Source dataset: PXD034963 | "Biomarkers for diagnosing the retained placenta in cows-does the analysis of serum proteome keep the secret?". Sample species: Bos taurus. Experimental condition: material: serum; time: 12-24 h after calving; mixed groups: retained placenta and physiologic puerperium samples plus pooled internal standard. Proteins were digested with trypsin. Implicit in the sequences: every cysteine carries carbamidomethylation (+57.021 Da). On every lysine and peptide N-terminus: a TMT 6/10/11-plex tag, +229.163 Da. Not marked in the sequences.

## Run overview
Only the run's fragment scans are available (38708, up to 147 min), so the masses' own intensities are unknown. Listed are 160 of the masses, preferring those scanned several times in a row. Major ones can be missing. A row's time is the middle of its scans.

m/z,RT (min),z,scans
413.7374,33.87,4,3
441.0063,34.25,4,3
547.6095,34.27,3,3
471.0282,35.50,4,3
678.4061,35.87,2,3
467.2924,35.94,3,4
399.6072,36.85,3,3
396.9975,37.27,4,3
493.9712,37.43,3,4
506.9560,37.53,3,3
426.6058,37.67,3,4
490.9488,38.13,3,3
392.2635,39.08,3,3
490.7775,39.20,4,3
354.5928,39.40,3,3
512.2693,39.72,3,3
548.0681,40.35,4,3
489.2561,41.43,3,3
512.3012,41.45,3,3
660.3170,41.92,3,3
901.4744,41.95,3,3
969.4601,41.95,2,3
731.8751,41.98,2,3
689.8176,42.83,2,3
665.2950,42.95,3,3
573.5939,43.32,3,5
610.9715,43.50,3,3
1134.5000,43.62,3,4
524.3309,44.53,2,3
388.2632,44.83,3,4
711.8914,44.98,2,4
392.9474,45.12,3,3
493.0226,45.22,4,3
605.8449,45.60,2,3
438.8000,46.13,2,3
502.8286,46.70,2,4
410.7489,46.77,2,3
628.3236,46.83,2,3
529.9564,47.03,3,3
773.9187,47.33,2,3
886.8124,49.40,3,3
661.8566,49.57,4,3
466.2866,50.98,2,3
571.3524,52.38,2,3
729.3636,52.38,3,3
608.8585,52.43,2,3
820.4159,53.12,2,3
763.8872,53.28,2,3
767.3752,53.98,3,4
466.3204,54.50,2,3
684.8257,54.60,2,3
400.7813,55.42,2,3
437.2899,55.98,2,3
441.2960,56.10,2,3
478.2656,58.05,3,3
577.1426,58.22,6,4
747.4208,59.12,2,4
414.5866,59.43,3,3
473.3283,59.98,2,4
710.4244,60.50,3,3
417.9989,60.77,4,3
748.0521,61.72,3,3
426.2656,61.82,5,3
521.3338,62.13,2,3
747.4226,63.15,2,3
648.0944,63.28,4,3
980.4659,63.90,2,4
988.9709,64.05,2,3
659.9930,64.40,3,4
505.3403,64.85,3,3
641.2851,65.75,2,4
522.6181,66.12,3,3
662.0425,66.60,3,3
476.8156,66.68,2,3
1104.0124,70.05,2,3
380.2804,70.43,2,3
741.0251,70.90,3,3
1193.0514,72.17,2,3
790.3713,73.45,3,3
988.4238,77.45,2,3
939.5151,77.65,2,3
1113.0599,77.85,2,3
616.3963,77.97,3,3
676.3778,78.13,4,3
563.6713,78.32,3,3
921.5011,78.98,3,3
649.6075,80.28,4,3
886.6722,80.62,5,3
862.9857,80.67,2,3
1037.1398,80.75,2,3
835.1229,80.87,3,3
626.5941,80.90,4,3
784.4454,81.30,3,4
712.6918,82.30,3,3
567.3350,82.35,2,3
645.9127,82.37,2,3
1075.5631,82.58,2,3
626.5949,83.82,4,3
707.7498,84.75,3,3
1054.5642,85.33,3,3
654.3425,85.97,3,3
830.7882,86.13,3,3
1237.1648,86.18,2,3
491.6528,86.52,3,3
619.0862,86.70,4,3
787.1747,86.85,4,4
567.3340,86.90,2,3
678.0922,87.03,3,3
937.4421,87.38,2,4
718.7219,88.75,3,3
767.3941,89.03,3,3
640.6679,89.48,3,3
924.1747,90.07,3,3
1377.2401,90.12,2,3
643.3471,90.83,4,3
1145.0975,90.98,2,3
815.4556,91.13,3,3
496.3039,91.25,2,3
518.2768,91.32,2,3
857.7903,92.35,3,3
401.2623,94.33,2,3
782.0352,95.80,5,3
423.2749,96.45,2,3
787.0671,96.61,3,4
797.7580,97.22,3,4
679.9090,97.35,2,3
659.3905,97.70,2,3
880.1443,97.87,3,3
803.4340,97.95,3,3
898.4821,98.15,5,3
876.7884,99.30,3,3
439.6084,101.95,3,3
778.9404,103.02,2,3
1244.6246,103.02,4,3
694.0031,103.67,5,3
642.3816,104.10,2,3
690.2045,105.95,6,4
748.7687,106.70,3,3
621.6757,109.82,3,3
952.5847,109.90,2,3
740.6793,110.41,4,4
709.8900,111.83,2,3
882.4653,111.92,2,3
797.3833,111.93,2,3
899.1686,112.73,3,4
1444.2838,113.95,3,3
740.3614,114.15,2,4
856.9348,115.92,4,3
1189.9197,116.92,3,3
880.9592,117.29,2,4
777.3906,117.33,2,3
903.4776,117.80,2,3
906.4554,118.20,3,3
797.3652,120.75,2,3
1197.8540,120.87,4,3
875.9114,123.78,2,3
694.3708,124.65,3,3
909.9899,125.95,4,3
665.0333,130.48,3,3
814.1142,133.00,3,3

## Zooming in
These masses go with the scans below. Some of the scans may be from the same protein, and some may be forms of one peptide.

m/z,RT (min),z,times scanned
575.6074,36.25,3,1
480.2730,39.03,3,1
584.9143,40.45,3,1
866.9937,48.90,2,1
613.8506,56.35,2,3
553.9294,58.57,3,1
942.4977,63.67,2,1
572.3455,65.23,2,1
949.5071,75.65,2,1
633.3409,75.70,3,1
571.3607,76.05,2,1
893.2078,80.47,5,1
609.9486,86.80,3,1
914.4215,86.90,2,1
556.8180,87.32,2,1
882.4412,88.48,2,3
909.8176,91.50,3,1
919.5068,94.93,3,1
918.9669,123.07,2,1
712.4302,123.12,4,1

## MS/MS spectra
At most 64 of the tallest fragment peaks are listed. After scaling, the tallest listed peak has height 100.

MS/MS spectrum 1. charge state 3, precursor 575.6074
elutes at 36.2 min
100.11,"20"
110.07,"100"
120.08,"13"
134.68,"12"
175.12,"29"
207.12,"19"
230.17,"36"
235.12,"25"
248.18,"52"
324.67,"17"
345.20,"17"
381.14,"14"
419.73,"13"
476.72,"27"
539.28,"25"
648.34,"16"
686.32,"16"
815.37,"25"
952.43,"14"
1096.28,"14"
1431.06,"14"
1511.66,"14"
Top candidate: DHGHPHESYNFR 0.99
Protein: Histidine-rich glycoprotein (BTHRG, Q9BGU1)
Marked peaks: H immonium (110.07), F immonium (120.08), y1 (175.12), internal-HP-CO (207.12), cleaved tag (230.17), internal-HP (235.12), b1 (345.20), y7^2 (476.72), b3 (539.28), y5 (686.32), y6 (815.37), y7 (952.43)

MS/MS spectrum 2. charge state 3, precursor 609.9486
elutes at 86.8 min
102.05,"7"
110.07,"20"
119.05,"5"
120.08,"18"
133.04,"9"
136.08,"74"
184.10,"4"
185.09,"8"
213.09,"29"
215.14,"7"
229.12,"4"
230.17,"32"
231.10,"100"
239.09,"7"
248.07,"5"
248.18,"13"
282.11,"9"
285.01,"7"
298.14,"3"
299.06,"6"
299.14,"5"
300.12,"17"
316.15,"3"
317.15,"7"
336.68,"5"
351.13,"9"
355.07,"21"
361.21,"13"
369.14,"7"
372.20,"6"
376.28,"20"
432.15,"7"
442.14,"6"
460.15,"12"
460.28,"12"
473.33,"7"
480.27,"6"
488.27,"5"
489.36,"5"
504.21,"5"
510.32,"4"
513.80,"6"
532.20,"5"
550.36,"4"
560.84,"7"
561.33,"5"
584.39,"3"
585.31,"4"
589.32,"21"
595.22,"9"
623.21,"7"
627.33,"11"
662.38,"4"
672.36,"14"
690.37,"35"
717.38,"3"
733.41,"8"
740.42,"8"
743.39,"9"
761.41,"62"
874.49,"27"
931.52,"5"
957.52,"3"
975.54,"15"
Top candidate: MVETALTPDSCYPD 0.99
Protein: Joining chain of multimeric IgA and IgM (JCHAIN, A0AAA9SFD8)
Marked peaks: E immonium (102.05), C(cam) immonium (133.04), Y immonium (136.08), y2-H2O (213.09), internal-LT (215.14), internal-VE (229.12), cleaved tag (230.17), y2 (231.10), internal-SC (248.07), internal-PDS-H2O (282.11), internal-PDS (300.12), b1 (361.21), internal-PDSC (460.15), b2 (460.28), a3 (561.33), b3 (589.32), y5-H2O (623.21), a4 (662.38), b4-H2O (672.36), b4 (690.37), a5 (733.41), b5-H2O (743.39), b5 (761.41), b6 (874.49), b7-H2O (957.52), b7 (975.54)

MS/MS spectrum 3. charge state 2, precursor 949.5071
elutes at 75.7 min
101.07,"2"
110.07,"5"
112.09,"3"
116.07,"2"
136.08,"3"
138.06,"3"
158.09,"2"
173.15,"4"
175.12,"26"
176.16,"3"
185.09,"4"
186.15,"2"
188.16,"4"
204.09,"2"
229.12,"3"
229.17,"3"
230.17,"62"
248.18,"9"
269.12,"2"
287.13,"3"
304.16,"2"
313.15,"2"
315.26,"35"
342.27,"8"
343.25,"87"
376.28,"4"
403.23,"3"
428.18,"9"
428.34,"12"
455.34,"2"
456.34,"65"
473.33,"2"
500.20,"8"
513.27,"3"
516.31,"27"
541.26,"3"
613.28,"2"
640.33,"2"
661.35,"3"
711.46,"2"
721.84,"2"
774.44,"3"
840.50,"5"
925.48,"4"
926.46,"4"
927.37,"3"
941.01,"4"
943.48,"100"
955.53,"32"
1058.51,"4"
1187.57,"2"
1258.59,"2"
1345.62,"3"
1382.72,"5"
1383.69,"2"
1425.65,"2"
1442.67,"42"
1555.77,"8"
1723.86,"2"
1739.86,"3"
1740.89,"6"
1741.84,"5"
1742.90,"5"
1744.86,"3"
Top candidate: IIPSAEDPSQDIVER 0.99
Protein: Joining chain of multimeric IgA and IgM (JCHAIN, A0AAA9SFD8)
Marked peaks: Q immonium (101.07), R-NH3 immonium (112.09), y1-NH3 (158.09), y1 (175.12), internal-PS (185.09), internal-DI (229.12), cleaved tag (230.17), y2-NH3 (287.13), y2 (304.16), internal-PSQ (313.15), a1 (315.26), b1 (343.25), y3 (403.23), internal-DPSQ (428.18), a2 (428.34), b2 (456.34), internal-PSAED (500.20), y4 (516.31), internal-PSQDI (541.26), internal-PSQDIV (640.33), b5 (711.46), y13^2 (721.84), b6 (840.50), y8-H2O (925.48), y8-NH3 (926.46), y8 (943.48), b7 (955.53), y9 (1058.51), y11 (1258.59), y12 (1345.62), y13-NH3 (1425.65), y13 (1442.67), y14 (1555.77)

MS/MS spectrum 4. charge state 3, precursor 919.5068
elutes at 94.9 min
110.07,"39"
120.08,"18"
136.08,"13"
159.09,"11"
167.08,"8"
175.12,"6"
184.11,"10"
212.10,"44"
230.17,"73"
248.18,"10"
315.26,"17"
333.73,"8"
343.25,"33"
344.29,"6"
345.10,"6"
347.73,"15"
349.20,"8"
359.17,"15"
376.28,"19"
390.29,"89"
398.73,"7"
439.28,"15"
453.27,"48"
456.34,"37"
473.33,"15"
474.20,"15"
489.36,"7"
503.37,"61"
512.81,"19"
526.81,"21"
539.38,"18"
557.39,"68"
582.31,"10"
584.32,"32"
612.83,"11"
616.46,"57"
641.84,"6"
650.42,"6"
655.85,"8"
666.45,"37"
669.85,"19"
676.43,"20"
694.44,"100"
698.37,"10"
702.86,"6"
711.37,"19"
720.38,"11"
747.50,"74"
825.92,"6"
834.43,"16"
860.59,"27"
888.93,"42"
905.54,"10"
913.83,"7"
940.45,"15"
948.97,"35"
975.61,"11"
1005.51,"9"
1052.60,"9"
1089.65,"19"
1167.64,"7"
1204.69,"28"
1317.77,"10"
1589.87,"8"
Top candidate: none found

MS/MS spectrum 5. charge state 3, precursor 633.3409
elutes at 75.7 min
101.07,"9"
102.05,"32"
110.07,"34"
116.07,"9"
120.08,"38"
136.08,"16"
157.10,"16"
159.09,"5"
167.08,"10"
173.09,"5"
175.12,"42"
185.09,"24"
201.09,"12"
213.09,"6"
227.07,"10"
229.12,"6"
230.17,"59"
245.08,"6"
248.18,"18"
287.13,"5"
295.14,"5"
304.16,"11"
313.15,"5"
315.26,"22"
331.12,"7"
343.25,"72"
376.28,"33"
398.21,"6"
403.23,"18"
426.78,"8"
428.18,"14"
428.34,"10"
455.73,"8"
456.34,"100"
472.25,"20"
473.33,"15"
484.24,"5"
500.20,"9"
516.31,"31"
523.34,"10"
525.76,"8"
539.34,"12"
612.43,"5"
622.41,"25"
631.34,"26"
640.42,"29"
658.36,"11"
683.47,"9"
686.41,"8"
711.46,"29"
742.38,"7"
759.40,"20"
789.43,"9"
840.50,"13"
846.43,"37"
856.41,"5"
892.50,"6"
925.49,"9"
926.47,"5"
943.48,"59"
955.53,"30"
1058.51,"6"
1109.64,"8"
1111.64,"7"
The same neutral mass as scan 3, in a different charge state and at about the same time. Shared peaks include that scan's b6, b7, y1, y2, y3, y4, y8 and y9.
Top candidate: IIPSAEDPSQDIVER 0.99
Protein: Joining chain of multimeric IgA and IgM (JCHAIN, A0AAA9SFD8)
Marked peaks: Q immonium (101.07), E immonium (102.05), internal-PS-CO (157.10), internal-PS-H2O (167.08), internal-AE-CO (173.09), y1 (175.12), internal-PS (185.09), internal-AE (201.09), internal-DP (213.09), internal-ED-H2O (227.07), internal-DI (229.12), cleaved tag (230.17), internal-ED (245.08), y2-NH3 (287.13), internal-PSQ-H2O (295.14), y2 (304.16), internal-PSQ (313.15), a1 (315.26), internal-SQD (331.12), b1 (343.25), y3 (403.23), internal-DPSQ (428.18), a2 (428.34), b2 (456.34), y8^2 (472.25), internal-PSAED (500.20), y4 (516.31), a4 (612.43), b4-H2O (622.41), y5 (631.34), b4 (640.42), a5 (683.47), b5 (711.46), y6-NH3 (742.38), y6 (759.40), b6 (840.50), y7 (846.43), y8 (943.48), b7 (955.53), y9 (1058.51)

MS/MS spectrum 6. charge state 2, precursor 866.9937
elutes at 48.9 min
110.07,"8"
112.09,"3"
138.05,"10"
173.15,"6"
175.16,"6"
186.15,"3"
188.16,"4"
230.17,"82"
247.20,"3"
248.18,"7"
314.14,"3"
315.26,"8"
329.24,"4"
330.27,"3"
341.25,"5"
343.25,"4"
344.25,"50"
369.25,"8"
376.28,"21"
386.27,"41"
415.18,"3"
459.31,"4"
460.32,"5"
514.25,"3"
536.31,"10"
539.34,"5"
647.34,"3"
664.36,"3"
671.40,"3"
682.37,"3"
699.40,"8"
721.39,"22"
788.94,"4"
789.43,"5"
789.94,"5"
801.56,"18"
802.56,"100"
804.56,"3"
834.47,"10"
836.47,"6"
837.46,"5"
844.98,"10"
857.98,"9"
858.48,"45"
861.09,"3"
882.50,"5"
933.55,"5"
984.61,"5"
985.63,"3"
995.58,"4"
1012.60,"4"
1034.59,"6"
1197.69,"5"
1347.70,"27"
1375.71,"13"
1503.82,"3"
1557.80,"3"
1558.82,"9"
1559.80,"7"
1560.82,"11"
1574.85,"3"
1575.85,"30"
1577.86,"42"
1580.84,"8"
Top candidate: RPSETVIGQCK 0.99
Protein: Histidine-rich glycoprotein (BTHRG, Q9BGU1)
Marked peaks: R-NH3 immonium (112.09), cleaved tag (230.17), internal-PSE (314.14), y1 (376.28), b1 (386.27), internal-PSET (415.18), internal-PSETV (514.25), y2 (536.31), y3-NH3 (647.34), y3 (664.36), a4 (671.40), b4-NH3 (682.37), b4 (699.40), y4 (721.39), y5 (834.47), prec-H2O^2 (857.98), prec-NH3^2 (858.48), b6-NH3 (882.50), b7-NH3 (995.58), b7 (1012.60), y7 (1034.59), b9 (1197.69), y10 (1347.70)

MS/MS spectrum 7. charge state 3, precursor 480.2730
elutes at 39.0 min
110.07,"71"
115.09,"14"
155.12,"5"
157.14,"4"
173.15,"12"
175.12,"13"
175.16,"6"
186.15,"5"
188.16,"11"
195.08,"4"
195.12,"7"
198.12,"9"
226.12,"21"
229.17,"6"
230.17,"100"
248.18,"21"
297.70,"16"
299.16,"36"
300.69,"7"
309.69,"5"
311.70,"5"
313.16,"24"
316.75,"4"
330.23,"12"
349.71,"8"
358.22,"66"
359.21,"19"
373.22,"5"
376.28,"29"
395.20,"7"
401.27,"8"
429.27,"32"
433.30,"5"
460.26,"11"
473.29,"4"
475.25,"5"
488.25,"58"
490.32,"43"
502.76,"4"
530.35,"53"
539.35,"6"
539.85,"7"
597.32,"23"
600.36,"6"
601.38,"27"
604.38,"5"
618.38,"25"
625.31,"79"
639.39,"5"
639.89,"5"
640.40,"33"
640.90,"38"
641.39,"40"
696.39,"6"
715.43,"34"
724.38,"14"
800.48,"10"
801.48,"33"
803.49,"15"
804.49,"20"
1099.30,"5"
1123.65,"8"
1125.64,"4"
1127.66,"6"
Top candidate: EEHVPQNK 0.99
Protein: L-lactate dehydrogenase A chain (LDHA, P19858)
Marked peaks: H immonium (110.07), internal-PQ-CO (198.12), internal-PQ (226.12), cleaved tag (230.17), y3^2 (309.69), b3^2 (313.16), y4-NH3^2 (349.71), y4^2 (358.22), b1 (359.21), y1 (376.28), a2 (460.26), y2-NH3 (473.29), b6^2 (475.25), b2 (488.25), y2 (490.32), a3 (597.32), y3-H2O (600.36), y3 (618.38), b3 (625.31), a4 (696.39), y4 (715.43), b4 (724.38)

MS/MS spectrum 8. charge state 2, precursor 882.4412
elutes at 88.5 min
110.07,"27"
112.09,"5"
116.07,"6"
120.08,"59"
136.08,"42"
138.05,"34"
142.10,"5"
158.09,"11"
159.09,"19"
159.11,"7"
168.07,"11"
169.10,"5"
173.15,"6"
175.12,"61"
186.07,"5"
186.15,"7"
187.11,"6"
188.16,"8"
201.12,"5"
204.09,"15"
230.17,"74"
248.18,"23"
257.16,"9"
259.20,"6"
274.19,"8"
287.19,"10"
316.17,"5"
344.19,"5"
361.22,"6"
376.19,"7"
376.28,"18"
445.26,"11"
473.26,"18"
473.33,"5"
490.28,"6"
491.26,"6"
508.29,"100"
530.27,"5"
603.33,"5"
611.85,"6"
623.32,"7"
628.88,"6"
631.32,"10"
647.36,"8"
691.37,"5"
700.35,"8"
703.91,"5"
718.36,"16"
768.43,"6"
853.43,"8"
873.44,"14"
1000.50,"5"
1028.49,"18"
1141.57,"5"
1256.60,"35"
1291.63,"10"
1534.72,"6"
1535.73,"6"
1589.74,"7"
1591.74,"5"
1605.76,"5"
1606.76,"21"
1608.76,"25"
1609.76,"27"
Top candidate: GGEGTSYFLDFSVR 0.99
Protein: Histidine-rich glycoprotein (BTHRG, Q9BGU1)
Marked peaks: R-NH3 immonium (112.09), F immonium (120.08), Y immonium (136.08), y1-NH3 (158.09), internal-SV-CO (159.11), internal-SV-H2O (169.10), y1 (175.12), internal-SV (187.11), cleaved tag (230.17), y2-NH3 (257.16), a1 (259.20), y2 (274.19), b1 (287.19), y3 (361.22), internal-FLD (376.19), a3 (445.26), b3 (473.26), y4-H2O (490.28), y4-NH3 (491.26), y4 (508.29), b4 (530.27), a5 (603.33), y5 (623.32), b5 (631.32), b6-H2O (700.35), b6 (718.36), prec-H2O^2 (873.44), a8 (1000.50), b8 (1028.49), b9 (1141.57), b10 (1256.60), y11 (1291.63)

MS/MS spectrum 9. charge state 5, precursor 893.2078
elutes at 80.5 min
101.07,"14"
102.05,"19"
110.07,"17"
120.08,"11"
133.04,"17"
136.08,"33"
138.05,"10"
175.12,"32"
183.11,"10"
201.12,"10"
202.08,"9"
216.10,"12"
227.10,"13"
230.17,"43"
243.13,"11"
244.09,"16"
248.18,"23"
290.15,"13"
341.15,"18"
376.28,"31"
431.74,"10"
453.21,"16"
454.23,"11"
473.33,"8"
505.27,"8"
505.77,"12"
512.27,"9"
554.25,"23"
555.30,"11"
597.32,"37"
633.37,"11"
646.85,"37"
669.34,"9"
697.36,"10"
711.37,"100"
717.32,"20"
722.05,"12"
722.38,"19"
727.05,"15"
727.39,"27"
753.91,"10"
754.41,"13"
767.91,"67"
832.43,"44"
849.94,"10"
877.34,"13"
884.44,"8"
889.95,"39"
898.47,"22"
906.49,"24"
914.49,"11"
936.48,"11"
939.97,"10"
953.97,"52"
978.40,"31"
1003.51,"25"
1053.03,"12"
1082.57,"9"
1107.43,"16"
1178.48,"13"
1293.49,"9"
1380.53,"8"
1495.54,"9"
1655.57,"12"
Top candidate: KCDTTEVELEDQVVTASQSNICDSDAETCYTYDR isolated at M+1 0.90; KCDTTEVELEDQVVTASQSN(deam)ICDSDAETCYTYDR 0.05
Protein: Joining chain of multimeric IgA and IgM (JCHAIN, A0AAA9SFD8)
Marked peaks for the first candidate: Q immonium (101.07), E immonium (102.05), C(cam) immonium (133.04), Y immonium (136.08), y1 (175.12), internal-VT-H2O (183.11), internal-VT (201.12), internal-SN (202.08), internal-SQ (216.10), cleaved tag (230.17), internal-EL (243.13), internal-DQ (244.09), y2 (290.15), b3^2 (431.74), y3 (453.21), y4 (554.25), b6^2 (597.32), b7^2 (646.85), b8^2 (711.37), y5 (717.32), b9^2 (767.91), b10^2 (832.43), y6 (877.34), b11^2 (889.95), b12^2 (953.97), y7 (978.40), b13^2 (1003.51), b14^2 (1053.03), y8 (1107.43), y9 (1178.48), y10 (1293.49), y11 (1380.53), y12 (1495.54), y13 (1655.57)

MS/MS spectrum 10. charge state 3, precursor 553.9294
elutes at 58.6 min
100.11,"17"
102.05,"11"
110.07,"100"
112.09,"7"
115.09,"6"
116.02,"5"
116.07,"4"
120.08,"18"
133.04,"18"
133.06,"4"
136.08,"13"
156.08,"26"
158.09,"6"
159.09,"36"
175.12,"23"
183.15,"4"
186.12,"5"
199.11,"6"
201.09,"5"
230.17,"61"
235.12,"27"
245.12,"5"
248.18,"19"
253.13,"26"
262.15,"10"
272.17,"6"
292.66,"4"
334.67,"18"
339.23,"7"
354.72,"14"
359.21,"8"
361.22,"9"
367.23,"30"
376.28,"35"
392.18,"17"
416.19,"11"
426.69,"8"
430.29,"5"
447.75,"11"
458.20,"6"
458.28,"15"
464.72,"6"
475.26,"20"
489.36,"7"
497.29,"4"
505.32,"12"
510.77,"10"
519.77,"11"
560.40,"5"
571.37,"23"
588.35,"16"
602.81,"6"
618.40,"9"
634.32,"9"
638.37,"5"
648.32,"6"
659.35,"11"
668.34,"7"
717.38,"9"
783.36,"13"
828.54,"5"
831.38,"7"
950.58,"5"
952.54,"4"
Top candidate: HWDDCELNVSR 0.99
Protein: Histidine-rich glycoprotein (BTHRG, Q9BGU1)
Marked peaks: E immonium (102.05), H immonium (110.07), R-NH3 immonium (112.09), C(cam) immonium (133.04), y1-NH3 (158.09), W immonium (159.09), y1 (175.12), cleaved tag (230.17), y2-NH3 (245.12), y2 (262.15), b3^2 (334.67), a1 (339.23), y3 (361.22), b1 (367.23), b4^2 (392.18), y4 (475.26), y5 (588.35), b3 (668.34), y6 (717.38), b4 (783.36)

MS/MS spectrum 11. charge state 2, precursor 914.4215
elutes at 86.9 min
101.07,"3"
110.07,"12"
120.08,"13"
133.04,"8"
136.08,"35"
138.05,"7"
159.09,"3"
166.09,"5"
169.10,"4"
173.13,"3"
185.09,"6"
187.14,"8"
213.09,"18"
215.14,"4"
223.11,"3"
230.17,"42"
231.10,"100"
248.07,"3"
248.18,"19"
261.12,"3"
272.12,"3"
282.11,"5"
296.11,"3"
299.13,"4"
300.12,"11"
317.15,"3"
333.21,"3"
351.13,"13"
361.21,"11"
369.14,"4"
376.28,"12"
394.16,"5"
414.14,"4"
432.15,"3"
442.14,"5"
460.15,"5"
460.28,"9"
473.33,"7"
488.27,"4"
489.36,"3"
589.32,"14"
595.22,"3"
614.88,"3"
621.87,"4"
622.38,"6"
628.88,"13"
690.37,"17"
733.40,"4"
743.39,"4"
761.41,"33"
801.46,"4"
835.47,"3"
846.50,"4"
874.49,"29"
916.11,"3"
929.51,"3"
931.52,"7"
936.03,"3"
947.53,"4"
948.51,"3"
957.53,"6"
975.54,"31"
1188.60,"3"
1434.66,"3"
The same neutral mass as scan 2, at another charge and at about the same time. Recurring here: scan 2's b1, b2, b3, b4, b5, b6, b7 and y2.
Top candidate: MVETALTPDSCYPD 0.99
Protein: Joining chain of multimeric IgA and IgM (JCHAIN, A0AAA9SFD8)
Marked peaks: C(cam) immonium (133.04), Y immonium (136.08), internal-LT-CO (187.14), y2-H2O (213.09), internal-LT (215.14), cleaved tag (230.17), y2 (231.10), internal-SC (248.07), internal-YP (261.12), internal-PDS-H2O (282.11), internal-PDS (300.12), a1 (333.21), b1 (361.21), y3 (394.16), internal-PDSC (460.15), b2 (460.28), b3 (589.32), b4 (690.37), b5-H2O (743.39), b5 (761.41), b6 (874.49), b7-H2O (957.53), b7 (975.54)

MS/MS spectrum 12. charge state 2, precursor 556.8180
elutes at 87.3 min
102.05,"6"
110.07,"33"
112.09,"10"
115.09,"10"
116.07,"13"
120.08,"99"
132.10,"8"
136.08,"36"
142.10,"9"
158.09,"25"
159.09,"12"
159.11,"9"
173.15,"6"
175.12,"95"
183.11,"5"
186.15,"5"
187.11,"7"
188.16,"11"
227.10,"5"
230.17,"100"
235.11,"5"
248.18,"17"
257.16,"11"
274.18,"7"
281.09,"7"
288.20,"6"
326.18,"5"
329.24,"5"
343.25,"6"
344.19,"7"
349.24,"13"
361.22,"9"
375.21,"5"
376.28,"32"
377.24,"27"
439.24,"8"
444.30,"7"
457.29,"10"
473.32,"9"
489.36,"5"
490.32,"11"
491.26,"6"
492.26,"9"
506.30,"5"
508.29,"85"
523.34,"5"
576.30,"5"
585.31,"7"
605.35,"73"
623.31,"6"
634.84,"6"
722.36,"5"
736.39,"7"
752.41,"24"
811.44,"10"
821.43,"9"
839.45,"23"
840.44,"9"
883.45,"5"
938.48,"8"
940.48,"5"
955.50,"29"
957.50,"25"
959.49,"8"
Relative to scan 8, the neutral mass is about 651.25 Da lighter. The peaks in common include that scan's y1, y2, y3, y4 and y5. Moved by the same mass: scan 8's b8 to 377.24 (b1 here), b9 to 490.32 (b2 here), b10 to 605.35 (b3 here).
Top candidate: FLDFSVR 0.99
Protein: Histidine-rich glycoprotein (BTHRG, Q9BGU1)
Marked peaks: R-NH3 immonium (112.09), F immonium (120.08), y1-NH3 (158.09), internal-SV-CO (159.11), y1 (175.12), internal-SV (187.11), cleaved tag (230.17), internal-FS (235.11), y2-NH3 (257.16), y2 (274.18), y3-NH3 (344.19), a1 (349.24), y3 (361.22), b1 (377.24), b2 (490.32), y4-NH3 (491.26), y4 (508.29), b3 (605.35), y5 (623.31), y6 (736.39), b4 (752.41), b5-H2O (821.43), b5 (839.45)

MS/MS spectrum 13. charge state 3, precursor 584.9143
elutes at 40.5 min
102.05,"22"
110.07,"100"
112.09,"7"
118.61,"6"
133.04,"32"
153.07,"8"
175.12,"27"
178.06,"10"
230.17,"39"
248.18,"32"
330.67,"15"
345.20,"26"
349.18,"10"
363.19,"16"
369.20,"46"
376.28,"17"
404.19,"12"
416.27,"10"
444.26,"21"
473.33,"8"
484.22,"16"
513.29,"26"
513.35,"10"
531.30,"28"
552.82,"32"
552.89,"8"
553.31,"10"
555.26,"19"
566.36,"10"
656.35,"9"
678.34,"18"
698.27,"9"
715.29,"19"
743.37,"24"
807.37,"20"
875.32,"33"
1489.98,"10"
Top candidate: DVSM(ox)EACCADGHR 0.99
Protein: Fibulin-1 (FBLN1, A0A3Q1MJB2)
Marked peaks: E immonium (102.05), H immonium (110.07), R-NH3 immonium (112.09), C(cam) immonium (133.04), y1 (175.12), cleaved tag (230.17), b1 (345.20), y3 (369.20), a2 (416.27), b2 (444.26), y4 (484.22), b3-H2O (513.29), b3 (531.30), y5 (555.26), b4 (678.34), y6-NH3 (698.27), y6 (715.29), b5-CH4SO (743.37), b5 (807.37), y7 (875.32)

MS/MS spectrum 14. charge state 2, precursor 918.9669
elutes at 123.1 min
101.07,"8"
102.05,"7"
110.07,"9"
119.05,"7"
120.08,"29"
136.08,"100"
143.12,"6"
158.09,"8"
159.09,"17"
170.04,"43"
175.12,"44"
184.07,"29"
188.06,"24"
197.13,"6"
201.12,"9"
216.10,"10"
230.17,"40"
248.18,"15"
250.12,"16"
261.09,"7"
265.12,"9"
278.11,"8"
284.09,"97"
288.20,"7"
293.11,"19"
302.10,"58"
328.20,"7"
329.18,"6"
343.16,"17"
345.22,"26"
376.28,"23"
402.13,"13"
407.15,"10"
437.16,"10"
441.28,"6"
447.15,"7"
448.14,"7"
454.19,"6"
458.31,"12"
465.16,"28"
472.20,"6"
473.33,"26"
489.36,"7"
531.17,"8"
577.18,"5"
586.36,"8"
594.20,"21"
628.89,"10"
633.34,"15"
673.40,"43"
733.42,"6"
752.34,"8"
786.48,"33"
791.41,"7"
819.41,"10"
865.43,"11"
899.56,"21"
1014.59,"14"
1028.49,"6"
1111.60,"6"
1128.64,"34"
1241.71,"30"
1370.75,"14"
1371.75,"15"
Top candidate: no peptide assigned

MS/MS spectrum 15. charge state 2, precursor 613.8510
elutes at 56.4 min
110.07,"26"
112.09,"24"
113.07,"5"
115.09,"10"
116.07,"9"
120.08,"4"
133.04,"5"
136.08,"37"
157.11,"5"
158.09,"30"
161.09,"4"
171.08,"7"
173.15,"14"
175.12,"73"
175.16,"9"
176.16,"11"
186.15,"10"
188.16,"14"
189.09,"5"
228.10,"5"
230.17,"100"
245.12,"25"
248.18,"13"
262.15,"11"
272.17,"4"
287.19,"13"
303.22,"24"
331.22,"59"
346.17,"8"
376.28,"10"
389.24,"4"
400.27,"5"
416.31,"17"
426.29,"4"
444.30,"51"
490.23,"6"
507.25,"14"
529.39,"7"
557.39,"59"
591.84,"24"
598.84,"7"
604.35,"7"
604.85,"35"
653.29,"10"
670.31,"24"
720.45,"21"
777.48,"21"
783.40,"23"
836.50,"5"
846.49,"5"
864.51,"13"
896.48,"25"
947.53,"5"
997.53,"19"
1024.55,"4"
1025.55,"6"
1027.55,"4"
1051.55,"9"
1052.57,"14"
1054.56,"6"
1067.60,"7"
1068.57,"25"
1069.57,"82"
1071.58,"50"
Top candidate: TIIYGSTSR 0.65; TLIYGSTSR 0.35
Protein: Ig lamda chain variable region (A0A6B9SE37)
Marked peaks for the first candidate: R-NH3 immonium (112.09), Y immonium (136.08), y1-H2O (157.11), y1-NH3 (158.09), internal-ST-CO (161.09), internal-ST-H2O (171.08), y1 (175.12), internal-ST (189.09), cleaved tag (230.17), y2-NH3 (245.12), y2 (262.15), a1 (303.22), b1 (331.22), y3-NH3 (346.17), a2 (416.31), b2-H2O (426.29), b2 (444.30), y5-NH3 (490.23), y5 (507.25), a3 (529.39), b3 (557.39), prec-H2O^2 (604.85), y6-NH3 (653.29), y6 (670.31), b4 (720.45), b5 (777.48), y7 (783.40), a6 (836.50), b6-H2O (846.49), b6 (864.51), y8 (896.48), b7-H2O (947.53)

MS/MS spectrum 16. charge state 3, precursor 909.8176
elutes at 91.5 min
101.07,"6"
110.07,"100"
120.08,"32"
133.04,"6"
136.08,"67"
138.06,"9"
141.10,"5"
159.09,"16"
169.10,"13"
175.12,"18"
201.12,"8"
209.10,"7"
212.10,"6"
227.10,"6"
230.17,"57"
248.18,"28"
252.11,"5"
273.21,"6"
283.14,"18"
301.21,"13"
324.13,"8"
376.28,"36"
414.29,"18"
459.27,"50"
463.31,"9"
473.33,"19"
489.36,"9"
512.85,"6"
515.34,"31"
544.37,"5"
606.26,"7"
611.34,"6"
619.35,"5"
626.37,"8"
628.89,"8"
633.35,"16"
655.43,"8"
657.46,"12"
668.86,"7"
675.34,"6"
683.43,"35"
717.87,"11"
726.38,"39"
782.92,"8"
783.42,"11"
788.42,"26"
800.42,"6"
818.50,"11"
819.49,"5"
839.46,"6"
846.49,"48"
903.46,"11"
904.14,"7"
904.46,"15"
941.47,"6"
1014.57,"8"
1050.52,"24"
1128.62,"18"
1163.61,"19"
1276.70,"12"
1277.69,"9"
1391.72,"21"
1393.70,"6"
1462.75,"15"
Top candidate: AITPAYPANHADIIFDITDGNLR 0.99
Protein: Fibulin-1 (FBLN1, A0A3Q1MJB2)
Marked peaks: H immonium (110.07), F immonium (120.08), Y immonium (136.08), internal-PA-CO (141.10), internal-PA (169.10), y1 (175.12), internal-HA (209.10), cleaved tag (230.17), internal-NH (252.11), a1 (273.21), internal-PAN (283.14), b1 (301.21), internal-HAD (324.13), b2 (414.29), y4 (459.27), b3 (515.34), internal-PANHAD (606.26), b10^2 (633.35), a5 (655.43), b11^2 (668.86), y6 (675.34), b5 (683.43), b12-NH3^2 (717.87), b12^2 (726.38), b13^2 (782.92), b13^2 13C (783.42), y7 (788.42), a6 (818.50), b14^2 (839.46), b6 (846.49), y8 (903.46), prec-NH3^3 (904.14), prec-NH3^3 13C (904.46), y17^2 (941.47), y9 (1050.52), b9 (1128.62), y10 (1163.61), y12 (1391.72), y13 (1462.75)

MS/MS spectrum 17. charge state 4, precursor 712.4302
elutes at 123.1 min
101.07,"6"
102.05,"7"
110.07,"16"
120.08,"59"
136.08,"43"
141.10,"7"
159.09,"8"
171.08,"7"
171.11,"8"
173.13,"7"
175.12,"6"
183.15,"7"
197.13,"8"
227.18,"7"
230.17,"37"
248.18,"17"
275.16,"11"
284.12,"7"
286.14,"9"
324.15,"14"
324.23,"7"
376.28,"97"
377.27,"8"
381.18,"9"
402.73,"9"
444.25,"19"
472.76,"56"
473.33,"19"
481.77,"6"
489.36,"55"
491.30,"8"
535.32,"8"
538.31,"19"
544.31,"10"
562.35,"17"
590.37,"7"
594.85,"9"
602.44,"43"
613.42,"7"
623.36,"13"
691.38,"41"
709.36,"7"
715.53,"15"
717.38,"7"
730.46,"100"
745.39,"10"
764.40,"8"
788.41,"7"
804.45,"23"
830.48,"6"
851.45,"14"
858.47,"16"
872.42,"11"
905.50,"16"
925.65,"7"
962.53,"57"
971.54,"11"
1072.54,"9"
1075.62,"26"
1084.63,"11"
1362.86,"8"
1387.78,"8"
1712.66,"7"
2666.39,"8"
Top candidate: GAWFLTGLLGAAPPEGPGPLLLIK 0.99
Protein: Vitamin K-dependent protein Z (PROZ, P00744)
Marked peaks: E immonium (102.05), F immonium (120.08), W immonium (159.09), internal-GL (171.11), internal-LL (227.18), cleaved tag (230.17), internal-PEG (284.12), internal-PPE (324.15), internal-PLL (324.23), y1 (376.28), internal-PPEG (381.18), y2 (489.36), b3 (544.31), y3 (602.44), b4 (691.38), y4 (715.53), y12^2 (730.46), b5 (804.45), b6 (905.50), y6 (925.65), b7 (962.53), b8 (1075.62), y11 (1362.86), b12 (1387.78)

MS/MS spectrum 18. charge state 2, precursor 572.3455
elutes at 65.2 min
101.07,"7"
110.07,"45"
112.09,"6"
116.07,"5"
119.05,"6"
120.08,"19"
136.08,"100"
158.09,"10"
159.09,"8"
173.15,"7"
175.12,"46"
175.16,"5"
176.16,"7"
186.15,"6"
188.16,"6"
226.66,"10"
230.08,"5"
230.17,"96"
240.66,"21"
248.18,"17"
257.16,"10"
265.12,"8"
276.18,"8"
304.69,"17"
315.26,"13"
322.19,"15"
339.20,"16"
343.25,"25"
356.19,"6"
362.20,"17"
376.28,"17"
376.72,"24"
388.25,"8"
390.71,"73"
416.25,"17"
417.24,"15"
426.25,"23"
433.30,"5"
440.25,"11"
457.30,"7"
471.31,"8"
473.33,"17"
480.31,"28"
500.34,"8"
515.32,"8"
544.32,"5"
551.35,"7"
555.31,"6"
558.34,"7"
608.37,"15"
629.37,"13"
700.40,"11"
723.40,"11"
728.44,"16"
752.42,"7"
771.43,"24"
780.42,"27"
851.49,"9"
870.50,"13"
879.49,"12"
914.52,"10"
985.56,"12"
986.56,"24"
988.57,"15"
Top candidate: WVAGGAVVR 0.99
Protein: Vitamin K-dependent protein Z (PROZ, P00744)
Marked peaks: R-NH3 immonium (112.09), y1-NH3 (158.09), W immonium (159.09), y1 (175.12), cleaved tag (230.17), y2-NH3 (257.16), a1 (388.25), b1 (416.25), b2 (515.32), y6 (558.34), y7 (629.37), b5 (700.40), y8 (728.44), b6 (771.43), b7 (870.50)

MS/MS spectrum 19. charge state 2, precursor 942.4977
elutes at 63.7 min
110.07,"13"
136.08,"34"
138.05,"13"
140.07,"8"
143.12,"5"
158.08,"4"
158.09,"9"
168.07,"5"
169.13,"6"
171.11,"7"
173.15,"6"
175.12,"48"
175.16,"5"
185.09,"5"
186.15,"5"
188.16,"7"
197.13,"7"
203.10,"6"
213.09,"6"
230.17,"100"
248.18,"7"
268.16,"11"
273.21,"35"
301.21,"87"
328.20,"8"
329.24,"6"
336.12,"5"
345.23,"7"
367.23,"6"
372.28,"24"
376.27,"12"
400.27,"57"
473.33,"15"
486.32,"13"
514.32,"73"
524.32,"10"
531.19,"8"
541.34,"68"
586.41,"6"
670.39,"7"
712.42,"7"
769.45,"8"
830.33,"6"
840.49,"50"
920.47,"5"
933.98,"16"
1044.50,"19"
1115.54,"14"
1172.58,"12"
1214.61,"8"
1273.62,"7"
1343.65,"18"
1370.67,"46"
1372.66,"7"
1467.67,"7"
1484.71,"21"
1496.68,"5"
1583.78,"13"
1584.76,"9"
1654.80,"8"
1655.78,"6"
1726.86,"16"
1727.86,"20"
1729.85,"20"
Top candidate: AVNPTGCDAVEPVAVR 0.99
Protein: Histidine-rich glycoprotein (BTHRG, Q9BGU1)
Marked peaks: internal-AV-CO (143.12), y1-NH3 (158.09), internal-PV-CO (169.13), internal-AV (171.11), y1 (175.12), internal-PV (197.13), cleaved tag (230.17), internal-PVA (268.16), a1 (273.21), b1 (301.21), y3-NH3 (328.20), y3 (345.23), internal-PVAV (367.23), a2 (372.28), b2 (400.27), a3 (486.32), b3 (514.32), y5-NH3 (524.32), internal-PTGCD (531.19), y5 (541.34), y6 (670.39), b5 (712.42), b6 (769.45), y8 (840.49), prec-NH3^2 (933.98), b8 (1044.50), b9 (1115.54), y11 (1172.58), b10 (1214.61), y12 (1273.62), b11 (1343.65), y13 (1370.67), y14-NH3 (1467.67), y14 (1484.71), y15 (1583.78)

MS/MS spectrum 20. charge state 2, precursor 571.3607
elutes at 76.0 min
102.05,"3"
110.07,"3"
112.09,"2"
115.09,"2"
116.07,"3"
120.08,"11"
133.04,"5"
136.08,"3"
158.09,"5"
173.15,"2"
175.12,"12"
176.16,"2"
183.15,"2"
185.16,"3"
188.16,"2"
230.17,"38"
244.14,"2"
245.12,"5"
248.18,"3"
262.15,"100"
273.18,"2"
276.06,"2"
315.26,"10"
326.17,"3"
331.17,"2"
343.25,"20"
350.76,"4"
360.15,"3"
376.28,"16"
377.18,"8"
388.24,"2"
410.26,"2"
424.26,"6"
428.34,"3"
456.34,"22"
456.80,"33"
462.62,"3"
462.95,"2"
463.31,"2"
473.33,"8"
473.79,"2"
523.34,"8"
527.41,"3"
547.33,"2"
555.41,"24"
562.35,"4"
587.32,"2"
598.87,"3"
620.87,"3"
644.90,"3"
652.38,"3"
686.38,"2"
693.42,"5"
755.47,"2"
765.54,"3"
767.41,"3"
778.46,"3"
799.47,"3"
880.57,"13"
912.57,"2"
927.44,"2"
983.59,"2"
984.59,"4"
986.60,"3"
Top candidate: IIVPLN(deam)SR 0.99
Protein: Joining chain of multimeric IgA and IgM (JCHAIN, A0AAA9SFD8)
Marked peaks: R-NH3 immonium (112.09), y1-NH3 (158.09), y1 (175.12), cleaved tag (230.17), y2-H2O (244.14), y2-NH3 (245.12), y2 (262.15), a1 (315.26), internal-PLN(deam) (326.17), b1 (343.25), y3-NH3 (360.15), y3 (377.18), a2 (428.34), b2 (456.34), a3 (527.41), b3 (555.41), y5 (587.32), y6 (686.38), b5 (765.54), y7 (799.47), b6 (880.57)

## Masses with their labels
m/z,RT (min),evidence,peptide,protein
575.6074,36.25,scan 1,DHGHPHESYNFR,BTHRG
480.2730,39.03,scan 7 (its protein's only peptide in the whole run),EEHVPQNK,LDHA (rests on one peptide)
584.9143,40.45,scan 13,DVSM(ox)EACCADGHR,FBLN1
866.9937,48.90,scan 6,RPSETVIGQCK,BTHRG
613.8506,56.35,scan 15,TIIYGSTSR (I or L uncertain),Ig lamda chain variable region (A0A6B9SE37)
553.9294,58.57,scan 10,HWDDCELNVSR,BTHRG
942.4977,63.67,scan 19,AVNPTGCDAVEPVAVR,BTHRG
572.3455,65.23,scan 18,WVAGGAVVR,PROZ
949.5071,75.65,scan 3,IIPSAEDPSQDIVER,JCHAIN
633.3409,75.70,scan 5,IIPSAEDPSQDIVER,JCHAIN
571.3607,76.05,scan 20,IIVPLN(deam)SR,JCHAIN
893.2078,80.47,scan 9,KCDTTEVELEDQVVTASQSNICDSDAETCYTYDR isolated at M+1,JCHAIN
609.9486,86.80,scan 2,MVETALTPDSCYPD,JCHAIN
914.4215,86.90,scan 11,MVETALTPDSCYPD,JCHAIN
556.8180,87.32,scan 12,FLDFSVR,BTHRG
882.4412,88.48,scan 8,GGEGTSYFLDFSVR,BTHRG
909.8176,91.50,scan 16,AITPAYPANHADIIFDITDGNLR,FBLN1
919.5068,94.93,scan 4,unknown,-
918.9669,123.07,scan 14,unknown,-
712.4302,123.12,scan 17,GAWFLTGLLGAAPPEGPGPLLLIK,PROZ

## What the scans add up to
- Scans 1, 6, 8, 10, 12 and 19: 6 peptides of Histidine-rich glycoprotein (BTHRG, Q9BGU1). These scans cover residues 21-36, 88-109, 191-204 and 288-299 of its 546 residues.
- Scans 2, 3, 5, 9, 11 and 20: 4 peptides of Joining chain of multimeric IgA and IgM (JCHAIN, A0AAA9SFD8). These scans cover residues 101-115, 119-126, 150-183 and 201-214 of its 214 residues.
- Scans 13 and 16: 2 peptides of Fibulin-1 (FBLN1, A0A3Q1MJB2). These scans cover residues 30-42 and 623-645 of its 706 residues.
- Scans 17 and 18: 2 peptides of Vitamin K-dependent protein Z (PROZ, P00744). These scans cover residues 309-317 and 321-344 of its 396 residues.